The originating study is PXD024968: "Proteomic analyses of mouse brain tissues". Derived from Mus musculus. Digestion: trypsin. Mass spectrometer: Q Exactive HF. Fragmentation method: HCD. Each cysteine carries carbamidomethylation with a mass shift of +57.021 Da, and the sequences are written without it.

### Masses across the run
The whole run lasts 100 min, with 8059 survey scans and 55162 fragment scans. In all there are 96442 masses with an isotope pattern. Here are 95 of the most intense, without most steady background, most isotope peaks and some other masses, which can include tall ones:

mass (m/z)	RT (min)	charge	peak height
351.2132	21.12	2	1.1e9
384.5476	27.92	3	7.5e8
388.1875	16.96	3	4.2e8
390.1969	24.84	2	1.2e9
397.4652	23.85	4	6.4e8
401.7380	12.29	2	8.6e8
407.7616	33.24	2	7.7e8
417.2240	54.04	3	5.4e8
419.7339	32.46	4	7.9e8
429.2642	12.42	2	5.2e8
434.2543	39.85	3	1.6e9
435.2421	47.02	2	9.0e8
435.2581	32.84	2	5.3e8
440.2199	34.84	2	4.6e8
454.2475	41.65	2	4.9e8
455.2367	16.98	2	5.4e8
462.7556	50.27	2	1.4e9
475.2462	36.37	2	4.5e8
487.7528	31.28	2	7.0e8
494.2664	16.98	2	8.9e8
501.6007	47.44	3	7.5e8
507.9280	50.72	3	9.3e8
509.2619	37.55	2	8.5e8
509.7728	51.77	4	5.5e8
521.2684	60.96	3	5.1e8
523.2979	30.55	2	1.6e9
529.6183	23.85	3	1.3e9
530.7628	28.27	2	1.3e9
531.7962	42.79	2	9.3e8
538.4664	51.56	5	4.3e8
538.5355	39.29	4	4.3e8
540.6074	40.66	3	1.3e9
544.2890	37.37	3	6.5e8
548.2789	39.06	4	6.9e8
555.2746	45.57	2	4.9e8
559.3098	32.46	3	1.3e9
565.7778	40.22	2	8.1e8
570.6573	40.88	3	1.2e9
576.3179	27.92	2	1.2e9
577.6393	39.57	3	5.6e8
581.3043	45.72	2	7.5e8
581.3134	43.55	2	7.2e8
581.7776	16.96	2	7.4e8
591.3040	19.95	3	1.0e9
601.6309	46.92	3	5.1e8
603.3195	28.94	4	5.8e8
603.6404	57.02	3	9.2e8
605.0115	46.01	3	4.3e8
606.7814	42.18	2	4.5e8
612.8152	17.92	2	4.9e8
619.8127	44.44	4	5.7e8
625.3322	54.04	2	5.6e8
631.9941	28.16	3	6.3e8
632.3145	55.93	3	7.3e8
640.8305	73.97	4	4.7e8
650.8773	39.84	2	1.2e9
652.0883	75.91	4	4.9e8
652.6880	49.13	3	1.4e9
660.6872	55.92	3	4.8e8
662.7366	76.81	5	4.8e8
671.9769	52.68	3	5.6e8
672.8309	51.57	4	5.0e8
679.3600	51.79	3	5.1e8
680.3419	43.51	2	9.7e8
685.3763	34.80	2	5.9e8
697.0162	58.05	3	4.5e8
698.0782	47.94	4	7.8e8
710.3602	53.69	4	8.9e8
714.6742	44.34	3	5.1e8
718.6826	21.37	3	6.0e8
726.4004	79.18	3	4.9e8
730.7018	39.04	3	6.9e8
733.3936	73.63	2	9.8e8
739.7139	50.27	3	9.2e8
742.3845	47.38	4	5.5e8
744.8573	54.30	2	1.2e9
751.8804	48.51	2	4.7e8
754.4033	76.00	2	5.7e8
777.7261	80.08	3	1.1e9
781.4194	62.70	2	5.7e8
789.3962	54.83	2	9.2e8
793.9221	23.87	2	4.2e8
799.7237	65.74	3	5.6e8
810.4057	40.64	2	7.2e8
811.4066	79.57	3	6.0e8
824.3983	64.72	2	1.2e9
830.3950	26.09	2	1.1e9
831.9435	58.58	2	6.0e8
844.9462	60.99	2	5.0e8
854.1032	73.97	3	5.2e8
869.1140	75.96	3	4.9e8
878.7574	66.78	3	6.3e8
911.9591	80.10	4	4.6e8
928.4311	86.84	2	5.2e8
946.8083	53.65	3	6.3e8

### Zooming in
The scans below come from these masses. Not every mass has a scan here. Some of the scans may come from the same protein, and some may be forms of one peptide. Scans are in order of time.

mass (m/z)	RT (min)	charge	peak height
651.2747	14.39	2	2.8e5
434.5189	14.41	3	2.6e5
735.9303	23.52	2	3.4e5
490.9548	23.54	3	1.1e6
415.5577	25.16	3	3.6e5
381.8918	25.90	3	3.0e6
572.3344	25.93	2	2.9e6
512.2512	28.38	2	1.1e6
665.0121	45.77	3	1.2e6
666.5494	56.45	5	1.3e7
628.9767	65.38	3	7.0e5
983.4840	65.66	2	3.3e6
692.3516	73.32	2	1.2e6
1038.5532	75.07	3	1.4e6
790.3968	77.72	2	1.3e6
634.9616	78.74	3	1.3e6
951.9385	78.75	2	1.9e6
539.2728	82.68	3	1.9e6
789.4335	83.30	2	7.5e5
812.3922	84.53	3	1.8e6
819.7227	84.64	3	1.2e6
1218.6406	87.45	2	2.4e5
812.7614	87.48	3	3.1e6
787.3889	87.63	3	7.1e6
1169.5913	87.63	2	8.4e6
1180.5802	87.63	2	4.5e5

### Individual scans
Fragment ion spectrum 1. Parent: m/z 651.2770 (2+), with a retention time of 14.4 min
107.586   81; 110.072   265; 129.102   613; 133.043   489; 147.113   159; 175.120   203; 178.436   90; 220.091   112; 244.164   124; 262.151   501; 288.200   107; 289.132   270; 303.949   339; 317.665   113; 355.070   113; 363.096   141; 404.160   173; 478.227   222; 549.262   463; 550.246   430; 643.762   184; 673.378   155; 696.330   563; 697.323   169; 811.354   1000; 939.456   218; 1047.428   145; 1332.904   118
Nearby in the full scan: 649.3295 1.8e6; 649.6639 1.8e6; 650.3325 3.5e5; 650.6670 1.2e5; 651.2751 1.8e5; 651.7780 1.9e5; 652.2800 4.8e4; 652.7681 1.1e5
Putative peptide: SDCKDFASESR
Probability: 0.99
Protein: Heat shock protein 75 kDa, mitochondrial (Trap1, Q9CQN1)
Assignments: y7 (811.354), y6 (696.330), y2 (262.151), imm. C(cam) (133.043), y5 (549.262), y9^2+ (550.246), int(CK) (289.132), y4 (478.227), y8 (939.456), y1 (175.120), b7-17^2+ (404.160), b3 (363.096)

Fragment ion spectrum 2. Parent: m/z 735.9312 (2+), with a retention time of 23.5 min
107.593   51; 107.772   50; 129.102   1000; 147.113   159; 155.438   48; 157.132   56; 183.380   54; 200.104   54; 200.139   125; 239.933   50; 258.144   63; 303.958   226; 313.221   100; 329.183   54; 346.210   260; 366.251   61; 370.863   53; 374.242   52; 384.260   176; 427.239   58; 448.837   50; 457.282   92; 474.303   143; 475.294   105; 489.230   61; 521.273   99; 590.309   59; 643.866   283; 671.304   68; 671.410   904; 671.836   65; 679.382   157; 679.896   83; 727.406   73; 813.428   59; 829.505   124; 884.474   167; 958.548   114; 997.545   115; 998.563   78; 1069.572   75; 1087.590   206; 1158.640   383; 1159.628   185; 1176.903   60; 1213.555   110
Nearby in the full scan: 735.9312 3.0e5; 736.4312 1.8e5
Putative peptide: IAKAEEELIKAQK
Probability: 0.99
Protein: a variant or close relative of Myc box-dependent-interacting protein 1 (Bin1, O08539)
Assignments: y1-18 (129.102), y10 (1158.640), y11^2+ (643.866), y3 (346.210), y9 (1087.590), b4 (384.260), b8 (884.474), y1 (147.113), y12^2+ (679.382), y4 (474.303), int(AK) (200.139), y7 (829.505), b9 (997.545), y8 (958.548), b3 (313.221), y4-17 (457.282), y9-18 (1069.572), precursor-17^2+ (727.406), y2-17 (258.144), b4-18 (366.251), a2 (157.132), y3-17 (329.183), int(AQ) (200.104)

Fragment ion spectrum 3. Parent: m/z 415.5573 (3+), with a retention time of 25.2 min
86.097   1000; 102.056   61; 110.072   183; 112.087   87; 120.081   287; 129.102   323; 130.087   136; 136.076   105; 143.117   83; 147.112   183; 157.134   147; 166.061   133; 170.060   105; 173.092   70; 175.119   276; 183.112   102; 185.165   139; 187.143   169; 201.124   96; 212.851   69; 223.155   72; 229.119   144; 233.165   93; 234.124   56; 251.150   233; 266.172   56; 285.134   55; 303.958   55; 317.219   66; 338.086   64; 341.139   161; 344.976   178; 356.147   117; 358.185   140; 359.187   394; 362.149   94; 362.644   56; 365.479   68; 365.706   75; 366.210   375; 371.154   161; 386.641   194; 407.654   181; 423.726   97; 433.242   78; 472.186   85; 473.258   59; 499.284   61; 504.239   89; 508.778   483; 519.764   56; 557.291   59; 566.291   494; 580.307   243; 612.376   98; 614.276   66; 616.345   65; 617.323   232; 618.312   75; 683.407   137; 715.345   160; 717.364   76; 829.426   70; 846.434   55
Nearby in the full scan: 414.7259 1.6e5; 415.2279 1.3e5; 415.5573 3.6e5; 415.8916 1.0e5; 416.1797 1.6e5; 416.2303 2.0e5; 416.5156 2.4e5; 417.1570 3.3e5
Putative peptide: IDAVDAETVRR
Probability: 0.99
Protein: Mitochondrial-processing peptidase subunit beta (Pmpcb, Q9CXT8)
Assignments: imm. L/I (86.097), y10^2+ (566.291), y9^2+ (508.778), y6^2+ (366.210), y1 (175.119), b2 (229.119), y7^2+ (423.726), a2 (201.124), imm. R-17 (112.087), imm. E (102.056), y10-18^2+ (557.291), y8^2+ (473.258), y4^2+ (266.172), y7 (846.434)

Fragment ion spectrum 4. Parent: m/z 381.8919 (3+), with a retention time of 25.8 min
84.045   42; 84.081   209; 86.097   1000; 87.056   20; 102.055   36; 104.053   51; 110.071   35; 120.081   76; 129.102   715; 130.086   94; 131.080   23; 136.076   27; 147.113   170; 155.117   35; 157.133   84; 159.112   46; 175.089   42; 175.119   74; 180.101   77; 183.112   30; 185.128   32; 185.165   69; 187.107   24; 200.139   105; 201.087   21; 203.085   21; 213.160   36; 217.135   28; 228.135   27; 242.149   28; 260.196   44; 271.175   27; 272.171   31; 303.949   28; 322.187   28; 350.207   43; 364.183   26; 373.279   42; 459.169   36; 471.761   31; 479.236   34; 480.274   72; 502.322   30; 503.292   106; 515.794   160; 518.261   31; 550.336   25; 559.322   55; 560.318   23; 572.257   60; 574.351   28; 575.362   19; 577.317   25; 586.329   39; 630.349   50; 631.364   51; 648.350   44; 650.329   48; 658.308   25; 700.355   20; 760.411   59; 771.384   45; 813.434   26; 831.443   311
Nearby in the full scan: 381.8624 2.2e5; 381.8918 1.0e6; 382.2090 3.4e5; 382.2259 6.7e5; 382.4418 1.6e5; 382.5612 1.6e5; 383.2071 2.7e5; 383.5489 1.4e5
Against scan 2, this peptide measures about 327.19 Da lighter. Shared peaks include scan 2's y1. Moved by the same mass, divided by the ion's charge: that scan's y7 to 502.322 (y4 here), y8 to 631.364 (y5 here), y9 to 760.411 (y6 here), y10 to 831.443 (y7 here), y11^2+ to 480.274 (y8^2+ here).
Putative peptide: IAKAEEELIK
Probability: 0.99
Protein: a variant or close relative of Myc box-dependent-interacting protein 1 (Bin1, O08539)
Assignments: imm. L/I (86.097), y1-18 (129.102), y7 (831.443), imm. K-17 (84.081), y1 (147.113), y9^2+ (515.794), int(AK) (200.139), y1-17 (130.086), a2 (157.133), y8^2+ (480.274), y6 (760.411), y5 (631.364), b7 (771.384), y2 (260.196), imm. E-18 (84.045), y3 (373.279), imm. E (102.055), int(AEEE) (459.169), b2 (185.128), y8-17^2+ (471.761), y4 (502.322), int(AKA) (271.175), y7-18 (813.434), int(AE) (201.087)

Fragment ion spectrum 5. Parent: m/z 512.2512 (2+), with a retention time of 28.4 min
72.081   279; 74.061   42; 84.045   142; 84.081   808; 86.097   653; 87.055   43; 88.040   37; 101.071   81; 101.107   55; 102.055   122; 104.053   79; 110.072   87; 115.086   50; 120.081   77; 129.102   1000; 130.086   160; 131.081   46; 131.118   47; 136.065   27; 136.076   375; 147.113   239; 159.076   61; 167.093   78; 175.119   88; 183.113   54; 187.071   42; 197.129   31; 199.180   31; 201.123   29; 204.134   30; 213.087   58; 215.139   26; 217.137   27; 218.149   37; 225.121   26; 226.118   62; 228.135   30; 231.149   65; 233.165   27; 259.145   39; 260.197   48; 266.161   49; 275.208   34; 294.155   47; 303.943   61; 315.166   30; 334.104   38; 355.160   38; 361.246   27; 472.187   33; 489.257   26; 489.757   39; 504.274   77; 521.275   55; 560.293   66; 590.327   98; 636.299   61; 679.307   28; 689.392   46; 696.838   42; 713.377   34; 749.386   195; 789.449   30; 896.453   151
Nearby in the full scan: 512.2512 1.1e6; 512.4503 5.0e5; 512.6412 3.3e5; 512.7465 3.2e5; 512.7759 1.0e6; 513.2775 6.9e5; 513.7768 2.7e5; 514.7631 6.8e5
Putative peptide: SCSVLQMAK
Probability: 0.45
Protein: Phosphatidylinositol 3,4,5-trisphosphate 5-phosphatase 2 (Inppl1, Q6P549), if the peptide is right
Assignments: y1-18 (129.102), imm. K-17 (84.081), imm. L/I (86.097), imm. V (72.081), y1 (147.113), y1-17 (130.086), imm. Q-17 (84.045), y5 (590.327), imm. Q (101.071), imm. M (104.053), imm. K (101.107), y6 (689.392), y2 (218.149), y2-17 (201.123)
Likely co-fragmented peptide: KFIDCTLK (2+), giving y2 (260.197), y3 (361.246), y4 (521.275), y5 (636.299), y6 (749.386), y7 (896.453)

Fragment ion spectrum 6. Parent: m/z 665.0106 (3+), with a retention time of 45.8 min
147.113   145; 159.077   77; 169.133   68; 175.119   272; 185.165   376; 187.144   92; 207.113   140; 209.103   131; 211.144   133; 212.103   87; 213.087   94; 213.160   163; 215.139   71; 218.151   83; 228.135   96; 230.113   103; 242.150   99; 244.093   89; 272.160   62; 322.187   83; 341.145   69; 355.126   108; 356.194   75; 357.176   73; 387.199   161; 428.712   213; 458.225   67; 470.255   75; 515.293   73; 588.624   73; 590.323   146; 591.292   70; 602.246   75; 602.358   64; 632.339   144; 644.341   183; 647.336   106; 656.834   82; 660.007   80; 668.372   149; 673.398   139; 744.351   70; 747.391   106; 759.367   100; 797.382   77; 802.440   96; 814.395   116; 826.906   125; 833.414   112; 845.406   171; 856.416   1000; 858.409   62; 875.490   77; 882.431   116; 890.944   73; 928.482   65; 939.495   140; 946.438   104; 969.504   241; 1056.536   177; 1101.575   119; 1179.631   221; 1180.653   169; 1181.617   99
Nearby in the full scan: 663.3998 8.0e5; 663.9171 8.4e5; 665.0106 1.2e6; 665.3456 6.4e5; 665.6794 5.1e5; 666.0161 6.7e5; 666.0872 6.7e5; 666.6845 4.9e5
Putative peptide: VLQTEENPLLPDEKPDR
Probability: 0.99
Protein: Ecto-ADP-ribosyltransferase 3 (Art3, Q8R2G4)
Assignments: y7 (856.416), a2 (185.165), y1 (175.119), y8 (969.504), y10 (1179.631), y7^2+ (428.712), y5 (644.341), b2 (213.160), y3 (387.199), y10^2+ (590.323), int(PL) (211.144), y14^2+ (826.906), y15-17^2+ (882.431), b7 (814.395), y11^2+ (647.336), int(QT) (230.113), y6 (759.367), int(LQ) (242.150), int(PD) (213.087), int(EN) (244.093), int(NP) (212.103), y15^2+ (890.944), y4 (515.293), int(ENP) (341.145)

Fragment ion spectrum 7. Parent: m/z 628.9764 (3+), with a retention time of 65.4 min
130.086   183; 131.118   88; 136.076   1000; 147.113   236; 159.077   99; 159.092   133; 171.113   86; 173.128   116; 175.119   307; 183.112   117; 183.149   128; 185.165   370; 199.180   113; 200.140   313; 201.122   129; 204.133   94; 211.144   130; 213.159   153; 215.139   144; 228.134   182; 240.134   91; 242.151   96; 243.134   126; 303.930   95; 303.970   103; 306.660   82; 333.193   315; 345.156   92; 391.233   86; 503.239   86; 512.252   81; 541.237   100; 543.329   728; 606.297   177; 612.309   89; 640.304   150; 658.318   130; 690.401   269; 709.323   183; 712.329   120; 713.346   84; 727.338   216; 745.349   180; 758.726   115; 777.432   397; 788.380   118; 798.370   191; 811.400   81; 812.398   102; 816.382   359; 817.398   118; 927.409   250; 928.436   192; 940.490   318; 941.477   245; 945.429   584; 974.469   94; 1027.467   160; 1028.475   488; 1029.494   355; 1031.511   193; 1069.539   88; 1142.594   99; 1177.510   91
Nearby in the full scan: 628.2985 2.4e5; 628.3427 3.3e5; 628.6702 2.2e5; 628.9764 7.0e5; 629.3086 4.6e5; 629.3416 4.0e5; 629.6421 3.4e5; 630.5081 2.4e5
Putative peptide: ETDRGVSAEYSFPLWK
Probability: 0.99
Protein: Sorting and assembly machinery component 50 homolog (Samm50, Q8BGH2)
Assignments: imm. Y (136.076), y4 (543.329), b9 (945.429), y6 (777.432), b8 (816.382), y7 (940.490), y2 (333.193), y5 (690.401), y1 (147.113), b7-18 (727.338), b8-18 (798.370), y1-17 (130.086), b7 (745.349), b6-18 (640.304), imm. W (159.092), int(PL) (211.144), b6 (658.318), int(PL-28) (183.149), b5-18 (541.237), int(SA) (159.077), b11-18 (1177.510), y8 (1069.539)

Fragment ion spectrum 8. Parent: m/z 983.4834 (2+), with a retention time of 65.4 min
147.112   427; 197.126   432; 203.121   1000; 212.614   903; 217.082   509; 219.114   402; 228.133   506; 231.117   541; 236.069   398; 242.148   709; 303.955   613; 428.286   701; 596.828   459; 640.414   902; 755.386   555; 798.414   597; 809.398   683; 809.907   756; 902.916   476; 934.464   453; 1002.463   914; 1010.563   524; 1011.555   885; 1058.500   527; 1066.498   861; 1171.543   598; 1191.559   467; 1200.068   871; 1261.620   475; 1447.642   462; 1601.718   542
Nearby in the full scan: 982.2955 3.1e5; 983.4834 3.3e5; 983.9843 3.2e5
Putative peptide: not identified

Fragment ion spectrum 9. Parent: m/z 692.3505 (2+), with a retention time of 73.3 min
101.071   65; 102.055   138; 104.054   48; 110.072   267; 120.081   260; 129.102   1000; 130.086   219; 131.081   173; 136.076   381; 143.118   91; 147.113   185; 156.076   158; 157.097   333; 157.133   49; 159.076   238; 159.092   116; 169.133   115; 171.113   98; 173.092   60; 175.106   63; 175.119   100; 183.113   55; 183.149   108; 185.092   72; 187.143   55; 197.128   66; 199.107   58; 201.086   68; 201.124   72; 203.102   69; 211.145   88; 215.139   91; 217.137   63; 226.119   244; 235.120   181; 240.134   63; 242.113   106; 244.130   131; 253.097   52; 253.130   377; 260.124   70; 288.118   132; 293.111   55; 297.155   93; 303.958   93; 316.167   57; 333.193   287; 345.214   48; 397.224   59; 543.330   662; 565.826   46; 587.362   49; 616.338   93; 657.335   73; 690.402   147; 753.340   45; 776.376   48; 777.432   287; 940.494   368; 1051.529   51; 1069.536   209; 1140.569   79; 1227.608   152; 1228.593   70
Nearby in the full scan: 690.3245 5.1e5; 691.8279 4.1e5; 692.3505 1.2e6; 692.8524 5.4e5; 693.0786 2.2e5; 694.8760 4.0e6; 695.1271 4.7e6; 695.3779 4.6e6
Relative to scan 7, this peptide measures about 501.22 Da lighter. The peaks in common include that scan's y1, y2, y4, y5, y6, y7 and y8. Moved by the same mass: that scan's b6 to 157.097 (b2 here), b7 to 244.130 (b3 here).
Putative peptide: GVSAEYSFPLWK
Probability: 0.99
Protein: Sorting and assembly machinery component 50 homolog (Samm50, Q8BGH2)
Assignments: a2 (129.102), y4 (543.330), imm. Y (136.076), y7 (940.494), b2 (157.097), y2 (333.193), y6 (777.432), imm. F (120.081), b3-18 (226.119), int(SA) (159.076), y1-17 (130.086), y8 (1069.536), y1 (147.113), int(SA-28) (131.081), y10 (1227.608), y5 (690.402), imm. E (102.055), int(SAE) (288.118), b3 (244.130), imm. W (159.092), int(PL-28) (183.149), b4-18 (297.155), int(PL) (211.145), y9 (1140.569), int(AE) (201.086), int(AE-28) (173.092), int(PLW) (397.224), y2-17 (316.167), int(EY) (293.111)

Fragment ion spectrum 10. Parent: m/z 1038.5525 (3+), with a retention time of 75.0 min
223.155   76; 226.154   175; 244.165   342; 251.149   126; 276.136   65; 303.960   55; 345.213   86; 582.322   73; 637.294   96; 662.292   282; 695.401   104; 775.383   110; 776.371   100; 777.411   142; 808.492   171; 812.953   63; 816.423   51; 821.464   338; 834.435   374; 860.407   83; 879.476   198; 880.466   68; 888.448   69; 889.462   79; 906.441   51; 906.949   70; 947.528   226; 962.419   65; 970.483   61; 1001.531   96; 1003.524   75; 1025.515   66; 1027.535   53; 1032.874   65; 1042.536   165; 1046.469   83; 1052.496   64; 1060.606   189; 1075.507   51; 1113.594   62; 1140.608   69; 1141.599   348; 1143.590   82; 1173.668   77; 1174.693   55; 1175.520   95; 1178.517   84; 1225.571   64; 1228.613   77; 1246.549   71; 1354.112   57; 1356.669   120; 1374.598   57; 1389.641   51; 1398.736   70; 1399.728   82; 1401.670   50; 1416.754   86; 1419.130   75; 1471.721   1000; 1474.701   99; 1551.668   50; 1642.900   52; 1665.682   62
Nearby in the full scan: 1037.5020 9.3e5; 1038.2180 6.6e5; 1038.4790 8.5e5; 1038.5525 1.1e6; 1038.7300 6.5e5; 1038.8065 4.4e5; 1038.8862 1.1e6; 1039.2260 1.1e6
Putative peptide: AYLRDFIYVSQDPKDQLLLGPTYATPK as its M+1 isotope
Probability: 0.90
Protein: Trifunctional enzyme subunit beta, mitochondrial (Hadhb, Q99JY0)
Assignments: b12 (1471.721), y8 (834.435), b9 (1141.599), y2 (244.165), y15^2+ (821.464), y9 (947.528), b7 (879.476), y10 (1060.606), y2-18 (226.154), b8 (1042.536), y7 (777.411), b11 (1356.669), b13-17^2+ (776.371), y13 (1416.754), y3 (345.213), y13-17 (1399.728), y11 (1173.668), b10 (1228.613), int(PKDQL) (582.322), b15^2+ iso1 (906.949), y13-18 (1398.736), b8-17 (1025.515), y15-17^2+ (812.953), b16^2+ (970.483), y19-17^2+ (1027.535), y8-18 (816.423), b15^2+ (906.441)

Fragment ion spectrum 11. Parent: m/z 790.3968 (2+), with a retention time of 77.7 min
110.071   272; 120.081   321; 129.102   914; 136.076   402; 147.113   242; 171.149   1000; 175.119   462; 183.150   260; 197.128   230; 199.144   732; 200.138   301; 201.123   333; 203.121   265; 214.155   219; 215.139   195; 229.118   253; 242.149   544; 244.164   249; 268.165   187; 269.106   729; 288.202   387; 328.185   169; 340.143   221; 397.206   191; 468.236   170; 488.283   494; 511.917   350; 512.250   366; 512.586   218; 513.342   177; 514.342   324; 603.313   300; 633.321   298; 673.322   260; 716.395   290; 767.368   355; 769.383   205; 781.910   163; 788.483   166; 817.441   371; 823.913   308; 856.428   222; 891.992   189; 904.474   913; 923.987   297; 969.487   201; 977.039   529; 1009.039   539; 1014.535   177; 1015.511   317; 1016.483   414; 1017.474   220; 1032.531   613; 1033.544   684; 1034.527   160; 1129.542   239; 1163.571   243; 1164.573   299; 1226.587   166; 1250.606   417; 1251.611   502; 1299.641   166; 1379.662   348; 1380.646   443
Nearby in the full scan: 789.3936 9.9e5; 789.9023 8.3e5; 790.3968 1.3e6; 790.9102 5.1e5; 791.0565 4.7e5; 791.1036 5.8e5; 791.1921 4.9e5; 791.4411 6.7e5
Putative peptide: no confident match

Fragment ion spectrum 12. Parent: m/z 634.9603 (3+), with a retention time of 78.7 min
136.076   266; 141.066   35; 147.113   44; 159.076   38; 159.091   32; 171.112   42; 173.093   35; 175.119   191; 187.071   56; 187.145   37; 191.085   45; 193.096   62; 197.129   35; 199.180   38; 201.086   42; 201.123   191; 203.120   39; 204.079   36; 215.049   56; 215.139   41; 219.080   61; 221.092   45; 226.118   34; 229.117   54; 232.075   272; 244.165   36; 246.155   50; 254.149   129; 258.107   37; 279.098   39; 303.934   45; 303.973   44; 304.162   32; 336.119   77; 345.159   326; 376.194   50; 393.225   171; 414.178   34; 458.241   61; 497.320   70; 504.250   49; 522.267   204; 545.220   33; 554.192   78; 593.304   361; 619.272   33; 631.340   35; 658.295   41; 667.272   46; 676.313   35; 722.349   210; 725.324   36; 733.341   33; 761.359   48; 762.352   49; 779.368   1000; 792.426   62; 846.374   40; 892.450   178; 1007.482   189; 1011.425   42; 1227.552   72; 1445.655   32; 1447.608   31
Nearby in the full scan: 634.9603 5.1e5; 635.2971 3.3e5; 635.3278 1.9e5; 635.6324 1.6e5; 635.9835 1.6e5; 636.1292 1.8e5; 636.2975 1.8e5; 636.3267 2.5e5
Putative peptide: ACLISMGYDLGEAEFAR
Probability: 0.99
Protein: Alpha-actinin-2 (Actn2, Q9JI91)
Assignments: y7 (779.368), y5 (593.304), b3 (345.159), b2 (232.075), imm. Y (136.076), y6 (722.349), y4 (522.267), int(IS) (201.123), y1 (175.119), y9 (1007.482), y8 (892.450), y3 (393.225), int(GYD) (336.119), y11 (1227.552), int(GY-28) (193.096), int(SM) (219.080), b4 (458.241), int(GE) (187.071), int(DL) (229.117), y3-17 (376.194), y2 (246.155), y9^2+ (504.250), y7-17 (762.352), y7-18 (761.359), int(SM-28) (191.085), int(GY) (221.092), int(LG) (171.112), b9 (1011.425), int(EA) (201.086), b6-18 (658.295), int(YD) (279.098), int(GE-28) (159.076), int(GEA) (258.107), a2 (204.079), b6 (676.313), int(EA-28) (173.093), b7 (733.341), y13 (1445.655)

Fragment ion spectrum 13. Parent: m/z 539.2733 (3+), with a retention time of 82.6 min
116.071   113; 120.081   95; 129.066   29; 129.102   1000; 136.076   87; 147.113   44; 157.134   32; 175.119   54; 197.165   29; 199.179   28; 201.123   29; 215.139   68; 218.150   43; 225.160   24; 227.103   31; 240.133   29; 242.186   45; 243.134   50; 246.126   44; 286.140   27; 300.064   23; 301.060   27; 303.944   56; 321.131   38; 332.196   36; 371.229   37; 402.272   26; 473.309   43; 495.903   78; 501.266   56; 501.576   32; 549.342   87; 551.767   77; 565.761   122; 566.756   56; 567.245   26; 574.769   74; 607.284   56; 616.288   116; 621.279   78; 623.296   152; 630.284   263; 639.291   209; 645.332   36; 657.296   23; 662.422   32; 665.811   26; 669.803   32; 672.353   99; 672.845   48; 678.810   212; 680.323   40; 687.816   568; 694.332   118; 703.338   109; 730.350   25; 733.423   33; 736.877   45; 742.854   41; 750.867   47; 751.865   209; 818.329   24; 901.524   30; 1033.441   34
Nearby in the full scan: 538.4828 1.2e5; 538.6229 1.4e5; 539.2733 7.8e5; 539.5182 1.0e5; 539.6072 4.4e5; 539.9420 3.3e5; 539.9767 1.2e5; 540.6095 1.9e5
Putative peptide: LKEIVTNFLAGFEP + a calcium ion in place of two protons (+37.947 Da) (site open)
Probability: 0.40
Protein: ATP synthase F(1) complex subunit alpha, mitochondrial (Atp5f1a, Q03265), if the peptide is right
Assignments: y13^2+ (751.865), y1 (116.071), imm. F (120.081), b13^2+ (750.867), b2 (242.186), y13-18^2+ (742.854), b3 (371.229), y9 (1033.441), y13^3+ (501.576), b2-17 (225.160)

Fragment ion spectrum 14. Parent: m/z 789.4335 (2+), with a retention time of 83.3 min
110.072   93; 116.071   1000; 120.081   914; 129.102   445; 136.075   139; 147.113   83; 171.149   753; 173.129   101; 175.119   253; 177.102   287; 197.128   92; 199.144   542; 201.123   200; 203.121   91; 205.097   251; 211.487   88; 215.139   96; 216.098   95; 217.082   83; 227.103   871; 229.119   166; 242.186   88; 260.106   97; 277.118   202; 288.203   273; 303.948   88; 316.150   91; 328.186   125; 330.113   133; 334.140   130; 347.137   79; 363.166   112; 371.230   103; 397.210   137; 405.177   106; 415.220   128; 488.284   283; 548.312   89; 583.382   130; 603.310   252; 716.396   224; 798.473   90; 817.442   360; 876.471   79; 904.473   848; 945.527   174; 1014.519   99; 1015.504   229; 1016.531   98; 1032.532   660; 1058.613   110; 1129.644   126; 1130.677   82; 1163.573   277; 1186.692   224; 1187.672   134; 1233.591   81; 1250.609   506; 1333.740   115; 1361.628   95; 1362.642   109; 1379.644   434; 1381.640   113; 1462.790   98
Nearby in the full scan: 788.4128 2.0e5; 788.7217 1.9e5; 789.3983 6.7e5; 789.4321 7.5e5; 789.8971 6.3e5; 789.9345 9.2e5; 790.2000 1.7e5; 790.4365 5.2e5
Putative peptide: LKEIVTNFLAGFEP
Probability: 0.99
Protein: ATP synthase F(1) complex subunit alpha, mitochondrial (Atp5f1a, Q03265)
Assignments: y1 (116.071), imm. F (120.081), y2-18 (227.103), b11 (1186.692), b8 (945.527), int(GFE) (334.140), b5 (583.382), b10 (1129.644), b12 (1333.740), int(TNF) (363.166), b9 (1058.613), int(AGFE) (405.177), b3 (371.230), b13 (1462.790), b7 (798.473), b2 (242.186)
Likely co-fragmented peptide: VVESMQSTLDAEIR (2+), giving y1 (175.119), b2 (199.144), y2 (288.203), b3 (328.186), b4 (415.220), y4 (488.284), y5 (603.310), y6 (716.396), y7 (817.442), y8 (904.473), y9 (1032.532), y10 (1163.573), y11 (1250.609), y12 (1379.644)

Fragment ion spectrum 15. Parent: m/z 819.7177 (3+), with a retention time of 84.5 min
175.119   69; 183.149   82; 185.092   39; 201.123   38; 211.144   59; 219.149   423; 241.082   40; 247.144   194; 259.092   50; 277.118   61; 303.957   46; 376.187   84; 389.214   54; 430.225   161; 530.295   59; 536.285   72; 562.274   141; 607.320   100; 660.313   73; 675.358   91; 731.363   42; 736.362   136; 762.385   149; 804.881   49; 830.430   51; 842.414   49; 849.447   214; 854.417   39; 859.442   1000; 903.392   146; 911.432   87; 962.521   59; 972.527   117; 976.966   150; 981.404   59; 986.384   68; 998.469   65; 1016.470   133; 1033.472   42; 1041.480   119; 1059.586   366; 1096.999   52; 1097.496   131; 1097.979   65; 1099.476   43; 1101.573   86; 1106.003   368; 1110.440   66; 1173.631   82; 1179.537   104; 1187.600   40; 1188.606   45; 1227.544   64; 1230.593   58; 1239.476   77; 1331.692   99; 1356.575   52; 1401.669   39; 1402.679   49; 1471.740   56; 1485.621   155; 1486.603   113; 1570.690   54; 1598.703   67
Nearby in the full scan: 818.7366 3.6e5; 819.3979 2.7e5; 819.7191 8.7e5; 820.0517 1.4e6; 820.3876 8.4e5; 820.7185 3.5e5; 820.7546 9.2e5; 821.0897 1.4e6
Putative peptide: VFEEMNVDLQEELPSLWNSR + a sodium ion in place of a proton (+21.982 Da) (site open)
Probability: 0.90
Protein: Myc box-dependent-interacting protein 1 (Bin1, O08539)
Assignments: y7 (859.442), a2 (219.149), y18^2+ (1106.003), b2 (247.144), y7^2+ (430.225), b12 (1485.621), y16^2+ (976.966), y6 (762.385), y4 (562.274), y18-17^2+ (1097.496), y17^2+ (1041.480), y8 (972.527), y19^2+ (1179.537), y5 (675.358), y15^2+ (911.432), y9 (1101.573), b3 (376.187), int(LP-28) (183.149), y1 (175.119), b8 (986.384), b13 (1598.703), b10 (1227.544), int(FE) (277.118), int(LP) (211.144), y12 (1471.740), b11 (1356.575), y18-18^2+ (1096.999), int(EE) (259.092), y13^2+ (804.881), y7-17 (842.414), b9 (1099.476), int(EE-18) (241.082), y14^2+ (854.417), int(PS) (185.092), int(SL) (201.123)

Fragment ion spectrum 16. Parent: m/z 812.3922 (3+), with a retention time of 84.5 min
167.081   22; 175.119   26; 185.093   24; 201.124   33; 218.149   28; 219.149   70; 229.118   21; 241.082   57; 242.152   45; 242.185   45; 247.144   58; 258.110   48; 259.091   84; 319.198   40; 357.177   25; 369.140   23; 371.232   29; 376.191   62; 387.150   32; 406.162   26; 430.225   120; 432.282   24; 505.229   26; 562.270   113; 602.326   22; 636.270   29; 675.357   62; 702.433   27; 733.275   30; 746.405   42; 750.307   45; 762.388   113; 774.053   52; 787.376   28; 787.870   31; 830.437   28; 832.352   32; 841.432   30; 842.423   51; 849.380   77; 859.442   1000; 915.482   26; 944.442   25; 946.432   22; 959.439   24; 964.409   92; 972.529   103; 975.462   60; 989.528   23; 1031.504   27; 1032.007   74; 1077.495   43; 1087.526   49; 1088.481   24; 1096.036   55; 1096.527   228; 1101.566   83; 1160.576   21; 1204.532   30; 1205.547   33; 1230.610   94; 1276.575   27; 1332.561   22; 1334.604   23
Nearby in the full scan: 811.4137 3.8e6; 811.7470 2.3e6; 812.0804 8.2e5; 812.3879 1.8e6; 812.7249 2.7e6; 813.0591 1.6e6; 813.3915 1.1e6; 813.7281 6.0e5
Compared with scan 15, this peptide measures about 21.98 Da lighter. Recurring here: scan 15's y1, y4, y5, y6, y7, y7^2+, y8 and y9. Moved by the same mass: scan 15's b8 to 964.409, b9 to 1077.495, b10 to 1205.547, b11 to 1334.604.
Putative peptide: VFEEMNVDLQEELPSLWNSR
Probability: 0.99
Protein: Myc box-dependent-interacting protein 1 (Bin1, O08539)
Assignments: y7 (859.442), y7^2+ (430.225), y6 (762.388), y4 (562.270), y8 (972.529), y10 (1230.610), b8 (964.409), int(EE) (259.091), y9 (1101.566), b7 (849.380), a2 (219.149), y5 (675.357), b2 (247.144), int(EE-18) (241.082), int(QE) (258.110), int(LQ) (242.152), b6 (750.307), b9 (1077.495), b10 (1205.547), int(SL) (201.124), int(QEE) (387.150), b7-17 (832.352), y7-18 (841.432), b5 (636.270), int(FEE) (406.162), b4 (505.229), y1 (175.119), int(DLQ) (357.177), int(PS) (185.093), int(QEE-18) (369.140), b11 (1334.604), int(PS-18) (167.081), int(DL) (229.118)

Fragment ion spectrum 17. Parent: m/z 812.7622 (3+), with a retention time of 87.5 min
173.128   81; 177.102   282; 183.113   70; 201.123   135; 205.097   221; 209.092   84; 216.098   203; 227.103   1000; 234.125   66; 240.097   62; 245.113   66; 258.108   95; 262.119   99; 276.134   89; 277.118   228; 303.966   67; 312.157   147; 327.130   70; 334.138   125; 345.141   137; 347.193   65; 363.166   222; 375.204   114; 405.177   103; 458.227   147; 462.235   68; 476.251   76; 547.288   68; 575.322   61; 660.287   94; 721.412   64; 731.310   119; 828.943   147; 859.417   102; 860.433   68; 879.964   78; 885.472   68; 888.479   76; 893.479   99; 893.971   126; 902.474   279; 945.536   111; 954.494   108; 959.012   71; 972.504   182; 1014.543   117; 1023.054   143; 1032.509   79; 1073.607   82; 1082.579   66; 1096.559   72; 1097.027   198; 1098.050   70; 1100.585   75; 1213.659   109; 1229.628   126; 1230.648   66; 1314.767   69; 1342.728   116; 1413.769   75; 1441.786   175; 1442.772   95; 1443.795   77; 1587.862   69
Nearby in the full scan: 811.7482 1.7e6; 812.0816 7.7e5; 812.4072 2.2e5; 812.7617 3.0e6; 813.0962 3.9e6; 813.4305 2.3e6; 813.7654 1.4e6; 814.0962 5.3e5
Against scan 14, the neutral mass is about 858.41 Da heavier. Shifted by that mass: scan 14's b2 to 1100.585 (b10 here), b3 to 1229.628 (b11 here), b5 to 1441.786 (b13 here).
Putative peptide: ISEQSDAKLKEIVTNFLAGFEP
Probability: 0.99
Protein: ATP synthase F(1) complex subunit alpha, mitochondrial (Atp5f1a, Q03265)
Assignments: y2-18 (227.103), int(GF-28) (177.102), b16^2+ (902.474), int(FE) (277.118), int(TNF) (363.166), int(GF) (205.097), int(QS) (216.098), b9 (972.504), b13 (1441.786), b3-18 (312.157), b15^2+ (828.943), b4 (458.227), b19^2+ (1023.054), int(SEQ) (345.141), b2 (201.123), b11 (1229.628), b16-17^2+ (893.971), int(GFE) (334.138), b7 (731.310), b19-17^2+ (1014.543), b12 (1342.728), int(NFL) (375.204), b9-18 (954.494), int(AGFE) (405.177), b8 (859.417), int(NF) (262.119), b16-18^2+ (893.479), int(EQ) (258.108), b6 (660.287), int(AGF) (276.134), a2 (173.128), int(TNFL) (476.251), b10 (1100.585), b17^2+ (959.012), int(SEQ-18) (327.130), b2-18 (183.113), int(VTNF) (462.235), b10-18 (1082.579), y2 (245.113), int(NF-28) (234.125), b13^2+ (721.412), int(EQ-18) (240.097)

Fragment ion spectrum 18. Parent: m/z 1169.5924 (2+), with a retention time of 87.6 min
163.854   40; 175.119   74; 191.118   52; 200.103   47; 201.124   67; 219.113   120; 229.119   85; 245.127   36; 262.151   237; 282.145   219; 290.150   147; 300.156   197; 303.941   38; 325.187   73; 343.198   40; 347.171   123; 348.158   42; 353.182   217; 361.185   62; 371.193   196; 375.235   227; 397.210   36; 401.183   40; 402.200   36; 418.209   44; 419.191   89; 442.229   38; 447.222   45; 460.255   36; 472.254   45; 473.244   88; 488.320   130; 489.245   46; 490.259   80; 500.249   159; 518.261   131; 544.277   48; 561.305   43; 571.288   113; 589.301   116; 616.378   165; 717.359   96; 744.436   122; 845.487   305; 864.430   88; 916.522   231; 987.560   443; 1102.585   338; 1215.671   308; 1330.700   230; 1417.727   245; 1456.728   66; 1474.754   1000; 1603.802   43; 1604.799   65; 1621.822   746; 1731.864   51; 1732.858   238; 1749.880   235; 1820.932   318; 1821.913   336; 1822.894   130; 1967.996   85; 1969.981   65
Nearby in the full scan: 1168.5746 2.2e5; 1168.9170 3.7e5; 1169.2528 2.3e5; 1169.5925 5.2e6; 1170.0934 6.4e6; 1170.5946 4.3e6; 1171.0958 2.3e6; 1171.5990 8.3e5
Putative peptide: EVAAFAQFGSDLDAATQQLLSR
Probability: 0.99
Protein: ATP synthase F(1) complex subunit alpha, mitochondrial (Atp5f1a, Q03265)
Assignments: y14 (1474.754), y15 (1621.822), y9 (987.560), y10 (1102.585), y17 (1820.932), y11 (1215.671), y7 (845.487), y13 (1417.727), y16-17 (1732.858), y2 (262.151), y16 (1749.880), y8 (916.522), y12 (1330.700), y3 (375.235), b3-18 (282.145), b4-18 (353.182), b3 (300.156), b4 (371.193), y5 (616.378), b5-18 (500.249), int(AAF) (290.150), b5 (518.261), y4 (488.320), int(FAQ) (347.171), y6 (744.436), int(AF) (219.113), b6 (589.301), b6-18 (571.288), b7 (717.359), b8 (864.430), b2 (229.119), y18 (1967.996), y1 (175.119), a2 (201.124), y15-17 (1604.799), int(AAFA) (361.185), int(AF-28) (191.118), y16-18 (1731.864), int(AQ) (200.103), int(AFAQ) (418.209), y15-18 (1603.802), a6 (561.305), a4 (343.198), y2-17 (245.127)

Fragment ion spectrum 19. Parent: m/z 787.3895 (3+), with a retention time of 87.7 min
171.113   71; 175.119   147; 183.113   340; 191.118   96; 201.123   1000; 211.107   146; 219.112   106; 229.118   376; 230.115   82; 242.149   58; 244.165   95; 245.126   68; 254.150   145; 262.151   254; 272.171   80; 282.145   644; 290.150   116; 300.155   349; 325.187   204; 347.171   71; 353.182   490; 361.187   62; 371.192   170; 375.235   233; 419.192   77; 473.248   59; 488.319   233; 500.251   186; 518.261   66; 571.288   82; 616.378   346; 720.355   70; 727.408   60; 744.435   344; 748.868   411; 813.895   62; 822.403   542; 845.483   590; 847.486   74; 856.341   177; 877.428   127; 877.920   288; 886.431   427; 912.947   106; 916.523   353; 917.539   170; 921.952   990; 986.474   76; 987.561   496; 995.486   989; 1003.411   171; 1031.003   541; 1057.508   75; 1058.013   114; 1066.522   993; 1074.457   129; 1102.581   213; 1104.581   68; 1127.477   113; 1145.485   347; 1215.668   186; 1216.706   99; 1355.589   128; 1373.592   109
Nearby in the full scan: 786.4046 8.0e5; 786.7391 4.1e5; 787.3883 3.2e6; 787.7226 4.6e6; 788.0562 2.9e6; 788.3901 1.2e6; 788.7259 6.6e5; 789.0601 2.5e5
Relative to scan 18, this peptide measures about 21.98 Da heavier. Shared peaks include that scan's y4, y5, y6, y7, y8, y9, y10 and y11.
Putative peptide: EVAAFAQFGSDLDAATQQLLSR + a sodium ion in place of a proton (+21.982 Da) (site open)
Probability: 0.90
Protein: ATP synthase F(1) complex subunit alpha, mitochondrial (Atp5f1a, Q03265)
Assignments: a2 (201.123), y20^2+ (1066.522), y17^2+ (921.952), y18^2+ (995.486), b3-18 (282.145), y7 (845.483), y15^2+ (822.403), y19^2+ (1031.003), y9 (987.561), b4-18 (353.182), y16^2+ (886.431), y14^2+ (748.868), b2 (229.118), y8 (916.523), b3 (300.155), b11 (1145.485), y5 (616.378), y6 (744.435), y16-17^2+ (877.920), y2 (262.151), y4 (488.319), y3 (375.235), y10 (1102.581), b5-18 (500.251), y11 (1215.668), b4 (371.192), y1 (175.119), b2-18 (211.107), b13-18 (1355.589), y16-18^2+ (877.428), int(AAF) (290.150), y20-17^2+ (1058.013), b11-18 (1127.477), b13 (1373.592), y17-18^2+ (912.947), int(AF) (219.112), int(AF-28) (191.118), int(TQ) (230.115), b6-18 (571.288), y18-18^2+ (986.474), y20-18^2+ (1057.508), int(VA) (171.113), int(FAQ) (347.171), y13^2+ (720.355), y2-17 (245.126), b5 (518.261), int(AAFA) (361.187), y15-17^2+ (813.895), y6-17 (727.408), int(QL) (242.149)

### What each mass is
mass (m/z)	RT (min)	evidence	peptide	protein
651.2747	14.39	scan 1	SDCKDFASESR	Trap1
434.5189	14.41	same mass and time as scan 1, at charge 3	SDCKDFASESR	Trap1
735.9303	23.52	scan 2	IAKAEEELIKAQK	a variant or close relative of Bin1
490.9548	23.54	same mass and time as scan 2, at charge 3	IAKAEEELIKAQK	a variant or close relative of Bin1
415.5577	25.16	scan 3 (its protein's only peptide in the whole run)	IDAVDAETVRR	Pmpcb (rests on one peptide)
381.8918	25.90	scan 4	IAKAEEELIK	a variant or close relative of Bin1
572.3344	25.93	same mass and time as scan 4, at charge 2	IAKAEEELIK	a variant or close relative of Bin1
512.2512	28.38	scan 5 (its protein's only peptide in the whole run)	SCSVLQMAK (only a guess)	Inppl1, if the peptide is right (rests on one peptide)
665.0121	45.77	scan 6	VLQTEENPLLPDEKPDR	Art3
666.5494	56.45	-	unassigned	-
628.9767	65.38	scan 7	ETDRGVSAEYSFPLWK	Samm50
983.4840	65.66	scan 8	unassigned	-
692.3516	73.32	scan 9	GVSAEYSFPLWK	Samm50
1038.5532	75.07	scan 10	AYLRDFIYVSQDPKDQLLLGPTYATPK as its M+1 isotope	Hadhb
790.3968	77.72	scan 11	unassigned	-
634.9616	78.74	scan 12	ACLISMGYDLGEAEFAR	Actn2
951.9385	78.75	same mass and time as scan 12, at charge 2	ACLISMGYDLGEAEFAR	Actn2
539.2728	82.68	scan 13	LKEIVTNFLAGFEP + a calcium ion in place of two protons (+37.947 Da) (site open) (only a guess)	Atp5f1a, if the peptide is right
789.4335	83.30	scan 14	LKEIVTNFLAGFEP	Atp5f1a
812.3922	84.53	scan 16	VFEEMNVDLQEELPSLWNSR	Bin1
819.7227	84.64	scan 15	VFEEMNVDLQEELPSLWNSR and a sodium ion in place of a proton (+21.982 Da), position not fixed by the fragments	Bin1
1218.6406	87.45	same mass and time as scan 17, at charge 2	ISEQSDAKLKEIVTNFLAGFEP	Atp5f1a
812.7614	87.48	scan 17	ISEQSDAKLKEIVTNFLAGFEP	Atp5f1a
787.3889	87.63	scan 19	EVAAFAQFGSDLDAATQQLLSR with a sodium ion in place of a proton (+21.982 Da) (unlocalised)	Atp5f1a
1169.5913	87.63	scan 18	EVAAFAQFGSDLDAATQQLLSR	Atp5f1a
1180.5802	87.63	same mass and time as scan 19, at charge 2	EVAAFAQFGSDLDAATQQLLSR and a sodium ion in place of a proton (+21.982 Da), position not fixed by the fragments	Atp5f1a

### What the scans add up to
- Scans 2, 4, 15 and 16: 3 peptides of Myc box-dependent-interacting protein 1 (Bin1, O08539) or of its close relatives.
- Scans 7 and 9: 2 peptides of Sorting and assembly machinery component 50 homolog (Samm50, Q8BGH2). These scans cover residues 206-221 of its 469 residues.
- Scans 14, 17, 18 and 19: 3 peptides of ATP synthase F(1) complex subunit alpha, mitochondrial (Atp5f1a, Q03265). These scans cover residues 442-463 and 532-553 of its 553 residues. Scan 13 may belong here too.